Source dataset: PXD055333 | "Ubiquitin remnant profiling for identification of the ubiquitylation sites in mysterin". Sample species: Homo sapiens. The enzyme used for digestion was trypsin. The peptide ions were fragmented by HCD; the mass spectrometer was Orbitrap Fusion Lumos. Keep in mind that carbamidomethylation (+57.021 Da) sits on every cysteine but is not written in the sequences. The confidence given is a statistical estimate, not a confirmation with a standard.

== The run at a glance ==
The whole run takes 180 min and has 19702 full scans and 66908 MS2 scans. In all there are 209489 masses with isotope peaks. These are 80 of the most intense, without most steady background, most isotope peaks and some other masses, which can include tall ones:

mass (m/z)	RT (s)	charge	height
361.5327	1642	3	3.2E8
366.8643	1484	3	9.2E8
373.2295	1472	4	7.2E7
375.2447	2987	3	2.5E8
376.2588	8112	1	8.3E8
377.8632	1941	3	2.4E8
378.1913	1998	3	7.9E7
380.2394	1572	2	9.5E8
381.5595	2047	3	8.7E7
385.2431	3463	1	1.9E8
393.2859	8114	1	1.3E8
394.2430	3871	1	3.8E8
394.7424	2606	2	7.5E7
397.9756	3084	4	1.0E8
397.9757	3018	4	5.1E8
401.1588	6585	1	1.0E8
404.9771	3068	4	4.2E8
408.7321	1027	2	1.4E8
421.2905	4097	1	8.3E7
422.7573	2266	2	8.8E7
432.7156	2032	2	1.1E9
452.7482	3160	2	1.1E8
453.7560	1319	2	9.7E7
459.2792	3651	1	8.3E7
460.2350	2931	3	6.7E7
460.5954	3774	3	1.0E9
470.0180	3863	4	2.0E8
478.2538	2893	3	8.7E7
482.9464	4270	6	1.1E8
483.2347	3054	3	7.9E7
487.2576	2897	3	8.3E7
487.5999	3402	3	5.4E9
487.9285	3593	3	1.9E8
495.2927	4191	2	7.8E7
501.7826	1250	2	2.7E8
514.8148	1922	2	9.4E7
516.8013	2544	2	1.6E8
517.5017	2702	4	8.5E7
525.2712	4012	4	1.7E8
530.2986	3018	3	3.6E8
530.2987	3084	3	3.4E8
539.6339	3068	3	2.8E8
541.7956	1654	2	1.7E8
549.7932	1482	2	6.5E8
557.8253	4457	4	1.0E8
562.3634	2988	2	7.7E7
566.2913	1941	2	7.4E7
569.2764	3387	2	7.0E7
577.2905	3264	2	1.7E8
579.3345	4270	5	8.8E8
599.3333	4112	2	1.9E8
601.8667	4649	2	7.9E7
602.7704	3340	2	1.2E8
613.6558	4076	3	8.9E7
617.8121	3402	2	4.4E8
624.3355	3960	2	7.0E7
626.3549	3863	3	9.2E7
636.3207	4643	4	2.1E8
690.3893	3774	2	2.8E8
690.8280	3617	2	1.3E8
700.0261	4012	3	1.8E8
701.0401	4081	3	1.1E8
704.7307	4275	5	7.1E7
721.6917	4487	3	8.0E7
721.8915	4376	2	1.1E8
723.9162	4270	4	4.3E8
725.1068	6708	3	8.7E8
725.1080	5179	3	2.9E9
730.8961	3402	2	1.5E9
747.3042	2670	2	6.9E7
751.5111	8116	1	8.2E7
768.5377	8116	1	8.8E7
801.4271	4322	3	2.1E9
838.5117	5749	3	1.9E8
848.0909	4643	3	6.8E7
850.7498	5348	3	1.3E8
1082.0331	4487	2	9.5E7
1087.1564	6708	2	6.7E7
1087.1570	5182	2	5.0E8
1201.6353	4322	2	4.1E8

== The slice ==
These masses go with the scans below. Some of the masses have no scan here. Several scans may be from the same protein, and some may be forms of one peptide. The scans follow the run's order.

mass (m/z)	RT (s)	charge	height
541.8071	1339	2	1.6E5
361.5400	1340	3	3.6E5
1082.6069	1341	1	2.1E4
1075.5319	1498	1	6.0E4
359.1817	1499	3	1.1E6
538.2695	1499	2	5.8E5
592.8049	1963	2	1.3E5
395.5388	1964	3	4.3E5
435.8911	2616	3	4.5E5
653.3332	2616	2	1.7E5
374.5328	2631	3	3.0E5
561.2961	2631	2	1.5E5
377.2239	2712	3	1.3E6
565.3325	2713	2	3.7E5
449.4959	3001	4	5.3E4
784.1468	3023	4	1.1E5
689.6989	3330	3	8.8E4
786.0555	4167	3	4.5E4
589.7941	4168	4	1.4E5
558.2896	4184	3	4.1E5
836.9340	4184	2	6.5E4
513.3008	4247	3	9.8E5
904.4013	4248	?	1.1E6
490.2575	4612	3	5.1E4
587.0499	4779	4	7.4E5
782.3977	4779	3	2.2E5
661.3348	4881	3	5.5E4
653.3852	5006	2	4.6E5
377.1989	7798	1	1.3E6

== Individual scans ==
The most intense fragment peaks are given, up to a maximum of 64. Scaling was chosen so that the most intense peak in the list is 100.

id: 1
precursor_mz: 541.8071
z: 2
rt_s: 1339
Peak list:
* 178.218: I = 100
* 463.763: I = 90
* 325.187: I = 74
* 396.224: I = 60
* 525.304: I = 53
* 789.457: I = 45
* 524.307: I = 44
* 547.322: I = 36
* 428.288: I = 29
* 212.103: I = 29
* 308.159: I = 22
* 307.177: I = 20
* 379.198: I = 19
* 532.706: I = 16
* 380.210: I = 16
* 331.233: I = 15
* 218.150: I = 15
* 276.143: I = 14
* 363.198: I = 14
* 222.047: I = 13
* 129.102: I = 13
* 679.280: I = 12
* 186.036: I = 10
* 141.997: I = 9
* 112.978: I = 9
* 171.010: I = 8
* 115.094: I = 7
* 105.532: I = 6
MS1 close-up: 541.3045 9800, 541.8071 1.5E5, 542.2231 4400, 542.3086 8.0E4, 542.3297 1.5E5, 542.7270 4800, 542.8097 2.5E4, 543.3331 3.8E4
Shortlist: {"GVHK(+114.04)IASTR": "very strong, 99%"}
From: Nuclear pore complex protein Nup160 (NUP160, Q12769)
What each peak is:
y3 363.198
y5 547.322
y6 789.457
y7²⁺ 463.763
b5²⁺ 325.187
b3-H2O 276.143
a2 129.102

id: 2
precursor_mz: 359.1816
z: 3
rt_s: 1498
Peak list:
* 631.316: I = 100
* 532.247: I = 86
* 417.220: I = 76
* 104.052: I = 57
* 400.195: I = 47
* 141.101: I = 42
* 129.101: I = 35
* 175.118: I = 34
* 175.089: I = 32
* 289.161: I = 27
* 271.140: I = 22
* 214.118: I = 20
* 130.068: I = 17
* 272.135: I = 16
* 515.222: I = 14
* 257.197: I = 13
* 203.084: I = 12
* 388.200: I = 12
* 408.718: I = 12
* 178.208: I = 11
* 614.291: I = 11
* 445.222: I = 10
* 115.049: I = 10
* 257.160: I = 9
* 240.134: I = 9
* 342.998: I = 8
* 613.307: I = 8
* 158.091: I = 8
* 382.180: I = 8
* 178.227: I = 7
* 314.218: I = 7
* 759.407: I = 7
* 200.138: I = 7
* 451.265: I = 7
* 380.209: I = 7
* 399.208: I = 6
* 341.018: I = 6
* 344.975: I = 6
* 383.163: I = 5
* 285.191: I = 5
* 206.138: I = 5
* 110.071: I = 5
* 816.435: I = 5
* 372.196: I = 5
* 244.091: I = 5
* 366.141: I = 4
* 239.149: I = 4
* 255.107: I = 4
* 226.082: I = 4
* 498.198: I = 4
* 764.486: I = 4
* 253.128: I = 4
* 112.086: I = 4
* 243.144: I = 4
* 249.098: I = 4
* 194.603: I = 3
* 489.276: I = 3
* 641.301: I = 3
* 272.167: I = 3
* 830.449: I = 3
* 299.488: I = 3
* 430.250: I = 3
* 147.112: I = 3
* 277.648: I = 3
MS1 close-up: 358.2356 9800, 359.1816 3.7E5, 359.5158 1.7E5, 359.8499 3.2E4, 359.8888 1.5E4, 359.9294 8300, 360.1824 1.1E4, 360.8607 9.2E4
Shortlist: {"MAK(+114.04)VDQNR": "very strong, 99%"}
From: Nuclear pore complex protein Nup155 (NUP155, O75694)
What each peak is:
y1 175.118
y2 289.161
y3 417.220
y4 532.247
y5 631.316
b2 203.084
b3 445.222
y1-NH3 158.091
y2-NH3 272.135
y3-H2O 399.208
y3-NH3 400.195
y4-NH3 515.222
y5-H2O 613.307
y5-NH3 614.291
b5-H2O 641.301
a2 175.089
int. DQ 244.091
imm(M) 104.052
imm(R-NH3) 112.086

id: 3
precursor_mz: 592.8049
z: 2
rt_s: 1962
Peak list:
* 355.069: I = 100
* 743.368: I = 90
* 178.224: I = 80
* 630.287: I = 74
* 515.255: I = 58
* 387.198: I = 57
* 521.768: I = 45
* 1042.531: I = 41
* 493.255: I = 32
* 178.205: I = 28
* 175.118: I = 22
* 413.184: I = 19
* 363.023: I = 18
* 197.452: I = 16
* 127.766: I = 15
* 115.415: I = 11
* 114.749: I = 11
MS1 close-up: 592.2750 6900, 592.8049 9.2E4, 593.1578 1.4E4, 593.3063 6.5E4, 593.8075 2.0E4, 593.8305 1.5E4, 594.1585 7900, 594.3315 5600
Shortlist: {"AAGK(+114.04)LDQPDR": "very strong, 99%"}
From: General transcription factor 3C polypeptide 1 (GTF3C1, Q12789)
What each peak is:
y1 175.118
y3 387.198
y4 515.255
y5 630.287
y6 743.368
y7²⁺ 493.255
y8 1042.531
y8²⁺ 521.768

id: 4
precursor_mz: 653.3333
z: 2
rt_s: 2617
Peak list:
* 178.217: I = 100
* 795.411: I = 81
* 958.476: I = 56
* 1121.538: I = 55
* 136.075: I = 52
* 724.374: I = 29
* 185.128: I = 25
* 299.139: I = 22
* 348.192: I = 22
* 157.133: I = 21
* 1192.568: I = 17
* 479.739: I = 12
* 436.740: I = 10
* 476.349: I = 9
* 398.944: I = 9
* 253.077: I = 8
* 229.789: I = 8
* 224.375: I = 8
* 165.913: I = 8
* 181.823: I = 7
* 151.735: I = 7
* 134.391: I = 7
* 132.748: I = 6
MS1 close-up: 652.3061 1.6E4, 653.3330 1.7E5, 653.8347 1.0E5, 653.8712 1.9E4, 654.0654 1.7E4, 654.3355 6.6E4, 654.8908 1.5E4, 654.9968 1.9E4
Shortlist: {"IAYYASK(+114.04)GYR": "very strong, 99%"}
From: Transmembrane protein 230 (TMEM230, Q96A57)
What each peak is:
y5 724.374
y6 795.411
y7 958.476
y7²⁺ 479.739
y8 1121.538
y9 1192.568
b2 185.128
b3 348.192
a2 157.133
imm(Y) 136.075

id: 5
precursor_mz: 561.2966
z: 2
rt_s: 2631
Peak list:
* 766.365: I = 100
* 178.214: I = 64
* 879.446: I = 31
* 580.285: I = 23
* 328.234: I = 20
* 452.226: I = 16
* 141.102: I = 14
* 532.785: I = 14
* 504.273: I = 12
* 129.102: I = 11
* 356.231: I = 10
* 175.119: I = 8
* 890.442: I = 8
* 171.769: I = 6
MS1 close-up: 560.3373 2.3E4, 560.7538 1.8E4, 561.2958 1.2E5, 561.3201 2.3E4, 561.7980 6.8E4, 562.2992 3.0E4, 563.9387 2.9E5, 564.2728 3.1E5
Shortlist: {"K(+114.04)LWQNYR": "very strong, 99%"}
From: E3 ubiquitin-protein ligase TRIM65 (TRIM65, Q6PJ69)
What each peak is:
y1 175.119
y3 452.226
y4 580.285
y5 766.365
y6 879.446
b2 356.231
a2 328.234

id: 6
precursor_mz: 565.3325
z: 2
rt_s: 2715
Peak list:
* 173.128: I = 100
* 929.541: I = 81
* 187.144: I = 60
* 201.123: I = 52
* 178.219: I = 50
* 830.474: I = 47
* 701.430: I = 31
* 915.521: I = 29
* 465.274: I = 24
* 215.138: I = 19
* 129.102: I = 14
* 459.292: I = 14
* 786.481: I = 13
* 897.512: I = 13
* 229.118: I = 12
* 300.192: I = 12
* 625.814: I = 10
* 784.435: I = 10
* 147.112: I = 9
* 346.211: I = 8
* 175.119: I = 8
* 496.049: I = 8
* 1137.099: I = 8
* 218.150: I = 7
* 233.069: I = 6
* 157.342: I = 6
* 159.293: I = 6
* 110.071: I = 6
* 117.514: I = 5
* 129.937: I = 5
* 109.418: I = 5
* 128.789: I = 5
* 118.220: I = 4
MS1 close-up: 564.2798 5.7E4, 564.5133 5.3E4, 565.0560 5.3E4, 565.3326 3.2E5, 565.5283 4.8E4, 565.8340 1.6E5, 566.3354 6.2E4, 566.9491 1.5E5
Shortlist: {"SIVEK(+114.04)IQAK": "very strong, 99%"}
From: Reticulon-3 (RTN3, O95197)
What each peak is:
y1 147.112
y2 218.150
y3 346.211
y4 459.292
y5 701.430
y6 830.474
y7 929.541
y7²⁺ 465.274
b2 201.123
b3 300.192
y1-H2O 129.102
a2 173.128
int. VE 229.118

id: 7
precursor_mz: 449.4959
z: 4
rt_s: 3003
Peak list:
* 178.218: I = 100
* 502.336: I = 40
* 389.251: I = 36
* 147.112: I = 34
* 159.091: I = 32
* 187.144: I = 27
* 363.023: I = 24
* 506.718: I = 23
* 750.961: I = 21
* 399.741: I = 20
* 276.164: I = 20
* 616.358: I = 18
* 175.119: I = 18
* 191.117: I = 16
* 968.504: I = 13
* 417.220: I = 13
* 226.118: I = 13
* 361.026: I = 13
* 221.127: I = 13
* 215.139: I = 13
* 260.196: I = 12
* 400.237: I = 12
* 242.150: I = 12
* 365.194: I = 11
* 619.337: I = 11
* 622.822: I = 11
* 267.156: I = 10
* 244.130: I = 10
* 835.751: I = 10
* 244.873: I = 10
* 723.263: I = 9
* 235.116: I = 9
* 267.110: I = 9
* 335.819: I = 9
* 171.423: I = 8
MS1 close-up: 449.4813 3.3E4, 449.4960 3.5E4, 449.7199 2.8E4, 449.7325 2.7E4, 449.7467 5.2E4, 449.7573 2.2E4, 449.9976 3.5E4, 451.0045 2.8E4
Shortlist: {"EHYHATALGAK(+114.04)ILTR": "strong, 90%"}
From: RNA polymerase II subunit A C-terminal domain phosphatase (CTDP1, Q9Y5B0)
What each peak is:
y1 175.119
y2 276.164
y3 389.251
y4 502.336
b2 267.110
y6-NH3²⁺ 399.741
int. ATA-H2O 226.118
int. ALG 242.150
int. ATA 244.130

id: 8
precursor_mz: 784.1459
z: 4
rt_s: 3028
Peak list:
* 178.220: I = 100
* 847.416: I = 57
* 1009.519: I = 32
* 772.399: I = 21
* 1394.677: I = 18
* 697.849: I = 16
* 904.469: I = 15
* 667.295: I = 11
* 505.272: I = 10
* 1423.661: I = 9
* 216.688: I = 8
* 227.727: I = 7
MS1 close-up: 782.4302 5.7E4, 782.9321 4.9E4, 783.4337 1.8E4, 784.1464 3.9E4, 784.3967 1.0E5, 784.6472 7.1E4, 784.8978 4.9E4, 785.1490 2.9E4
Shortlist: {"VK(+114.04)SSQQPAASTQLPTTPSSNPSGLNQHTR": "weak, 60%"}
From: Peptide-N(4)-(N-acetyl-beta-glucosaminyl)asparagine amidase (NGLY1, Q96IV0), if the peptide is right
What each peak is:
y9 1009.519
y9²⁺ 505.272
y13 1394.677
y13²⁺ 697.849
y16²⁺ 847.416
b6 772.399

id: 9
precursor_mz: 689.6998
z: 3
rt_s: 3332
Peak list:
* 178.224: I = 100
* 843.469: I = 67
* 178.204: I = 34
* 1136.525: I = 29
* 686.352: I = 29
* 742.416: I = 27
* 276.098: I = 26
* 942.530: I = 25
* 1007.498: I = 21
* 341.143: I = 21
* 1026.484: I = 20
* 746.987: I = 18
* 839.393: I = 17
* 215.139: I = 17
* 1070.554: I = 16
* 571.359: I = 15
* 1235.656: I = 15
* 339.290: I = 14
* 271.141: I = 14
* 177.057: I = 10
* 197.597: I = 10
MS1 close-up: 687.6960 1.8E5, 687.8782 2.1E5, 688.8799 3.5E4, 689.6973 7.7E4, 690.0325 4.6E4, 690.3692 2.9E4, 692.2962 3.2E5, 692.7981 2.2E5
Shortlist: {"SK(+114.04)VEQPQDVVTGNPTVVR": "strong, 90%"}
From: Ras GTPase-activating-like protein IQGAP3 (IQGAP3, Q86VI3)
What each peak is:
y5 571.359
y7 742.416
y8 843.469
y9 942.530
b5 686.352
b8 1026.484
b15-NH3²⁺ 839.393
int. PQD 341.143

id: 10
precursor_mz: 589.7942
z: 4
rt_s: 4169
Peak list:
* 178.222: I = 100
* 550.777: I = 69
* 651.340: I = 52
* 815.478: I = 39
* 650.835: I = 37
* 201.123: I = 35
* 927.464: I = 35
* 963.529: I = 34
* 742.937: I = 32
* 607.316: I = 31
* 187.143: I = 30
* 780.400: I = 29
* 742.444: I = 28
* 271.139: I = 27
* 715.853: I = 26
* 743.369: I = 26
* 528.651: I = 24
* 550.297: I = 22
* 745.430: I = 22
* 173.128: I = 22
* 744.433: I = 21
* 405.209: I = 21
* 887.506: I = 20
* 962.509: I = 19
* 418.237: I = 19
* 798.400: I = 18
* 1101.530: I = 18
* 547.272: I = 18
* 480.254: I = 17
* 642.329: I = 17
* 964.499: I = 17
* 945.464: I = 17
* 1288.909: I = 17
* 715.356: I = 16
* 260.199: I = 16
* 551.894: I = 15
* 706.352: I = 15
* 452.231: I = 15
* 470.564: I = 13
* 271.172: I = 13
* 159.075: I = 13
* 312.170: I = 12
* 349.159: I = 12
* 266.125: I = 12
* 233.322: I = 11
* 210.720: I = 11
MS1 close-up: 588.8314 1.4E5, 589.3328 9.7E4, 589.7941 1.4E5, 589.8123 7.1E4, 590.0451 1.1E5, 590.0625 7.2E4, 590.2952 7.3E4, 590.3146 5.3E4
Shortlist: {"DILHATFEESLDK(+114.04)TSHSVGR": "very strong, 99%"}
From: General transcription factor 3C polypeptide 1 (GTF3C1, Q12789)
What each peak is:
y4 418.237
y6 642.329
y7 743.369
y9²⁺ 550.777
y10²⁺ 607.316
y10³⁺ 405.209
y11²⁺ 650.835
y12²⁺ 715.356
b5 550.297
b6 651.340
b7 798.400
b8 927.464
y12-H2O²⁺ 706.352
b7-H2O 780.400
a2 201.123
y12²⁺ isotope 715.853

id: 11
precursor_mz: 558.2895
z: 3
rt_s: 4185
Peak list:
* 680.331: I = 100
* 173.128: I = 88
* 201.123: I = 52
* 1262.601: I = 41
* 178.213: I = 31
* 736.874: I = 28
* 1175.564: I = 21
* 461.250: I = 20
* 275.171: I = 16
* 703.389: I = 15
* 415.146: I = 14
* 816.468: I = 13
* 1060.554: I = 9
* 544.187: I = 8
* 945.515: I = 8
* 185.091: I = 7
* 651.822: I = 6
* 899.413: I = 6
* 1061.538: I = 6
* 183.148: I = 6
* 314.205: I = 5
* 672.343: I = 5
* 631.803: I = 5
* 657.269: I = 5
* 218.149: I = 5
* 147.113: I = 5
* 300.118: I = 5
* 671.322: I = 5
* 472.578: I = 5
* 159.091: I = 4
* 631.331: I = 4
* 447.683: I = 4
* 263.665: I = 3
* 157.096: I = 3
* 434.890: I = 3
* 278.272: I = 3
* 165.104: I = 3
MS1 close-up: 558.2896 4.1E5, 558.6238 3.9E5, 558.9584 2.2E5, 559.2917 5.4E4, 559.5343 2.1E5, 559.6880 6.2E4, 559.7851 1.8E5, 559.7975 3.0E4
Shortlist: {"SLLPSDDELK(+114.04)WGAK": "very strong, 99%"}
From: Peptide-N(4)-(N-acetyl-beta-glucosaminyl)asparagine amidase (NGLY1, Q96IV0)
What each peak is:
y1 147.113
y2 218.149
y3 275.171
y4 461.250
y5 703.389
y6 816.468
y7 945.515
y8 1060.554
y9 1175.564
y10 1262.601
y10²⁺ 631.803
y11²⁺ 680.331
y12²⁺ 736.874
b2 201.123
b3 314.205
y11-H2O²⁺ 671.322
a2 173.128
int. PS-CO 157.096
int. PS 185.091
int. PSD 300.118
int. PSDD 415.146
int. PSDDE 544.187
int. PSDDEL 657.269
imm(W) 159.091

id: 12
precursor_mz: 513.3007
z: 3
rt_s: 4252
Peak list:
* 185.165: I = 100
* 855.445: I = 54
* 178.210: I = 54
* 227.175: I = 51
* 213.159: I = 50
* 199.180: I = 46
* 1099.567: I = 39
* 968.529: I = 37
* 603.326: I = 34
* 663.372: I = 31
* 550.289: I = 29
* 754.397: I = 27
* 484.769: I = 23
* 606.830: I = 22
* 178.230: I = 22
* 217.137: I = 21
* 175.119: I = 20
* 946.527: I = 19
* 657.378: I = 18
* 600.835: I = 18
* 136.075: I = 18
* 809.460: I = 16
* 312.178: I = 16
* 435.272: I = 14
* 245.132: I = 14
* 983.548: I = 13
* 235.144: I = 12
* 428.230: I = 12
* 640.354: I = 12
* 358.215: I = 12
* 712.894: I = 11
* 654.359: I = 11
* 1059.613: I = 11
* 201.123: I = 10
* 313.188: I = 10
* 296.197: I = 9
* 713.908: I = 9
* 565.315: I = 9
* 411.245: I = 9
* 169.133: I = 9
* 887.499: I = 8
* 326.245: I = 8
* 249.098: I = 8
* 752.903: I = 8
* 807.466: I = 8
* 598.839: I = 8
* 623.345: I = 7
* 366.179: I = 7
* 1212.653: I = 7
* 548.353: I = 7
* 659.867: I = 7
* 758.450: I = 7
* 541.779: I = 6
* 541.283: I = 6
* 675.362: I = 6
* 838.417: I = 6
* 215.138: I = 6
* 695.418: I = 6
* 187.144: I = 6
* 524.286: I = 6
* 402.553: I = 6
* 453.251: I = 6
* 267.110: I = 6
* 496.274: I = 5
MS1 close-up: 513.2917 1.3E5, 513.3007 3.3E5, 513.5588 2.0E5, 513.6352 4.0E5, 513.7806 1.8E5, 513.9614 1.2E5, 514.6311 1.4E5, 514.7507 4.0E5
Shortlist: {"VIILMLTNQTVHR": "very strong, 99%"}
From: Nuclear pore complex protein Nup160 (NUP160, Q12769)
What each peak is:
y1 175.119
y2 312.178
y3 411.245
y5 640.354
y6 754.397
y7 855.445
y7²⁺ 428.230
y8 968.529
y8²⁺ 484.769
y9 1099.567
y9²⁺ 550.289
y10 1212.653
y10²⁺ 606.830
y11²⁺ 663.372
b2 213.159
b3 326.245
y7-NH3 838.417
y9-H2O²⁺ 541.283
y9-NH3²⁺ 541.779
a2 185.165
int. LT-CO 187.144
int. II-CO 199.180
int. TV 201.123
int. LT 215.138
int. LM-CO 217.137
int. II 227.175
int. LM 245.132
int. ILM 358.215

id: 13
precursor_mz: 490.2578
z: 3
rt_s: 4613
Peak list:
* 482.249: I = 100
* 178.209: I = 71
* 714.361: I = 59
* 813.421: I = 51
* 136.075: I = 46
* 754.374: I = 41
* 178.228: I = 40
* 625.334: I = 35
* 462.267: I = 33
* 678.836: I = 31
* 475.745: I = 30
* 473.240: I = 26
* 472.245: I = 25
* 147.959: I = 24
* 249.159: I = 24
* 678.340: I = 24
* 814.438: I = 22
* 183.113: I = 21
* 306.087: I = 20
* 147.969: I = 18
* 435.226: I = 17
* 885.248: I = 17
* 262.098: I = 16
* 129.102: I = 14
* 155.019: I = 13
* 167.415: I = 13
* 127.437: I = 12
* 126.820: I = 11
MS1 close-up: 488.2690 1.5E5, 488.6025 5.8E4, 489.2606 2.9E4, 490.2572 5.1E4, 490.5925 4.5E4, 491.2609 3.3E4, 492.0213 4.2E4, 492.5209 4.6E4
Shortlist: {"LYELHVFTFGSR": "strong, 90%"}
From: RNA polymerase II subunit A C-terminal domain phosphatase (CTDP1, Q9Y5B0)
What each peak is:
y6 714.361
y7 813.421
y8²⁺ 475.745
y11²⁺ 678.340
a2 249.159
imm(Y) 136.075
y11²⁺ isotope 678.836

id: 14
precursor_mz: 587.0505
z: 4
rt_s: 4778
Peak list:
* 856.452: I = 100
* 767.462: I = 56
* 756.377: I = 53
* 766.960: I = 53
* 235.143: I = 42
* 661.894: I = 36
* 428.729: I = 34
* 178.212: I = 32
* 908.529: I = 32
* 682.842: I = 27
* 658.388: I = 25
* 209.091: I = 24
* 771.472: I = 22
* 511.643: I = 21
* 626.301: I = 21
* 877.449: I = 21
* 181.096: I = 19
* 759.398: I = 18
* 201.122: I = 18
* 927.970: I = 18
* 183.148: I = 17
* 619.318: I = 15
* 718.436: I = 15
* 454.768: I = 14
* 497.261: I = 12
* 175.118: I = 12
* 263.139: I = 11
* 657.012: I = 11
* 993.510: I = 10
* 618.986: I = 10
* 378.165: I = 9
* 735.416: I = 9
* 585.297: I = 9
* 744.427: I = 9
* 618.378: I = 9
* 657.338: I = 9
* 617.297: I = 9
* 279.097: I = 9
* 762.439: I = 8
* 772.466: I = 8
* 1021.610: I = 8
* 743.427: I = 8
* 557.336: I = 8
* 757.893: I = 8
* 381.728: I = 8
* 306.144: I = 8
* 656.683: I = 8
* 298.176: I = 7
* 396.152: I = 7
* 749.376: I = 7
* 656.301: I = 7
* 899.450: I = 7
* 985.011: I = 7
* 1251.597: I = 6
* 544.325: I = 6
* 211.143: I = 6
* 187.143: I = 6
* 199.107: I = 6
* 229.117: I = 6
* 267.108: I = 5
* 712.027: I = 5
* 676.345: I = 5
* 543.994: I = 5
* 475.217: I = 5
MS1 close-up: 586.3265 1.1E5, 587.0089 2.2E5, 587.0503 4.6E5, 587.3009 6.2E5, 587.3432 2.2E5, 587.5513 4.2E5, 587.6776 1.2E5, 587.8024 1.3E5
Shortlist: {"VYDLTK(+114.04)FLEEHPGGEEVLR": "very strong, 99%"}
From: Cytochrome b5 (CYB5A, P00167)
What each peak is:
y1 175.118
y7 759.398
y8 856.452
y8²⁺ 428.729
y9 993.510
y9²⁺ 497.261
y11 1251.597
y11²⁺ 626.301
y12²⁺ 682.842
y13²⁺ 756.377
y14²⁺ 877.449
y14³⁺ 585.297
y15²⁺ 927.970
y15³⁺ 618.986
y16³⁺ 656.683
y18³⁺ 749.376
b2 263.139
b3 378.165
y11-H2O²⁺ 617.297
a2 235.143
int. DL-CO 201.122
int. DL 229.117
int. EH 267.108
int. YD 279.097
int. EEH 396.152
y15³⁺ isotope 619.318
y16³⁺ isotope 657.012
Another precursor seems to contribute: EPPLSLTIHLTSPVVR (3+, m/z 587.01): y5 557.336, y6 658.388, y7 771.472, y8 908.529, y9 1021.610

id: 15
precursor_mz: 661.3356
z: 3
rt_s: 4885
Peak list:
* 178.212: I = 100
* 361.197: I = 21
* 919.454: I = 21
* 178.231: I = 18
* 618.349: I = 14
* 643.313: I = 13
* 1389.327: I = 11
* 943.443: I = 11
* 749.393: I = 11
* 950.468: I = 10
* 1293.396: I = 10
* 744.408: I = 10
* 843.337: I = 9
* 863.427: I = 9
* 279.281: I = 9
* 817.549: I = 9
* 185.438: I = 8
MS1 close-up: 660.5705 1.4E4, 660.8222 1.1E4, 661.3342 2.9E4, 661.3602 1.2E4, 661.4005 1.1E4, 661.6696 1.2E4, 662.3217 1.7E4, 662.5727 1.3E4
Shortlist: {"VK(+114.04)FTAEELSNMASELAK": "strong, 90%"}
From: Ras GTPase-activating-like protein IQGAP3 (IQGAP3, Q86VI3)
What each peak is:
y6 618.349
y7 749.393
y8 863.427
y9 950.468
b7 919.454

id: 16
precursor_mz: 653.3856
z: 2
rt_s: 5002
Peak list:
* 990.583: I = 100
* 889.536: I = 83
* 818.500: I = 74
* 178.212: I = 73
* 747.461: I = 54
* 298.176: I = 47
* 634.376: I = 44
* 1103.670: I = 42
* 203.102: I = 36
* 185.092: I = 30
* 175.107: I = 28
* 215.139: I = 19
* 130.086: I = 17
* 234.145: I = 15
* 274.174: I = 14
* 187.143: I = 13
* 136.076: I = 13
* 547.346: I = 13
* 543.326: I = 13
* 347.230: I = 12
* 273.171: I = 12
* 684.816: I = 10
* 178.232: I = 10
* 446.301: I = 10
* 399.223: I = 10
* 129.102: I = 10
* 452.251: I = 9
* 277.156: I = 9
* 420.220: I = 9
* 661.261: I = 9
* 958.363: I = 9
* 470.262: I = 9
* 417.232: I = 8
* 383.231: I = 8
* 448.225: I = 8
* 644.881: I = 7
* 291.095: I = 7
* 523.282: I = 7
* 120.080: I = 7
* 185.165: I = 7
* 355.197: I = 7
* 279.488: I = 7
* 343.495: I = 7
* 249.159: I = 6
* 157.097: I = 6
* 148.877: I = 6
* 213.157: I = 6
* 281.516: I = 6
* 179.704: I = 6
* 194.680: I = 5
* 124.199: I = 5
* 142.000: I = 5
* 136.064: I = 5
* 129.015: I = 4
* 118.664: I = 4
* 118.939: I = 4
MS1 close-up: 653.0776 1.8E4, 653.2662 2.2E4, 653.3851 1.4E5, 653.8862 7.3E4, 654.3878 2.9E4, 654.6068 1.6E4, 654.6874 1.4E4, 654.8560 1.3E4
Shortlist: unidentified

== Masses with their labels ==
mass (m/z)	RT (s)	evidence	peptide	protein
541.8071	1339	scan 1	GVHK(+114.04)IASTR	NUP160
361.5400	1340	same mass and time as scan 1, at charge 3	GVHK(+114.04)IASTR	NUP160
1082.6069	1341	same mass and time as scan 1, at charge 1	GVHK(+114.04)IASTR	NUP160
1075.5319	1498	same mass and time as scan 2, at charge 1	MAK(+114.04)VDQNR	NUP155
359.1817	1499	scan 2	MAK(+114.04)VDQNR	NUP155
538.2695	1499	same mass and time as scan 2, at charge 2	MAK(+114.04)VDQNR	NUP155
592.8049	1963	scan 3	AAGK(+114.04)LDQPDR	GTF3C1
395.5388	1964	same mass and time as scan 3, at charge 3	AAGK(+114.04)LDQPDR	GTF3C1
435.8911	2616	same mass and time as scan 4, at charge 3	IAYYASK(+114.04)GYR	TMEM230
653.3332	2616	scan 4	IAYYASK(+114.04)GYR	TMEM230
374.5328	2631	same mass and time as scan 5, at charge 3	K(+114.04)LWQNYR	TRIM65
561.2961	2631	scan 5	K(+114.04)LWQNYR	TRIM65
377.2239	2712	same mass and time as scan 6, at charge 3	SIVEK(+114.04)IQAK	RTN3
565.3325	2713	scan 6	SIVEK(+114.04)IQAK	RTN3
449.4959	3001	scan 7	EHYHATALGAK(+114.04)ILTR	CTDP1
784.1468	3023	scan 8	VK(+114.04)SSQQPAASTQLPTTPSSNPSGLNQHTR (uncertain)	NGLY1, if the peptide is right
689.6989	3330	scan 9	SK(+114.04)VEQPQDVVTGNPTVVR	IQGAP3
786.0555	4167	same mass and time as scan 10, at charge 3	DILHATFEESLDK(+114.04)TSHSVGR	GTF3C1
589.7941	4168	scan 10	DILHATFEESLDK(+114.04)TSHSVGR	GTF3C1
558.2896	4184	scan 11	SLLPSDDELK(+114.04)WGAK	NGLY1
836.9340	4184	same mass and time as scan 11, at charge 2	SLLPSDDELK(+114.04)WGAK	NGLY1
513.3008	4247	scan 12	VIILMLTNQTVHR	NUP160
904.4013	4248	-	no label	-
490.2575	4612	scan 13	LYELHVFTFGSR	CTDP1
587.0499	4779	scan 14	VYDLTK(+114.04)FLEEHPGGEEVLR	CYB5A
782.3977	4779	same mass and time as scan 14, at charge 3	VYDLTK(+114.04)FLEEHPGGEEVLR	CYB5A
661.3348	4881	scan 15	VK(+114.04)FTAEELSNMASELAK	IQGAP3
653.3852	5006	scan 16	no label	-
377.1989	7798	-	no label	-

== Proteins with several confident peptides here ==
- Scans 1 and 12: 2 peptides of Nuclear pore complex protein Nup160 (NUP160, Q12769). These scans cover residues 151-163 and 719-727 of its 1436 residues.
- Scans 3 and 10: 2 peptides of General transcription factor 3C polypeptide 1 (GTF3C1, Q12789). These scans cover residues 1299-1318 and 1532-1541 of its 2109 residues.
- Scans 7 and 13: 2 peptides of RNA polymerase II subunit A C-terminal domain phosphatase (CTDP1, Q9Y5B0). These scans cover residues 239-250 and 656-670 of its 961 residues.
- Scans 9 and 15: 2 peptides of Ras GTPase-activating-like protein IQGAP3 (IQGAP3, Q86VI3). These scans cover residues 165-181 and 1020-1037 of its 1631 residues.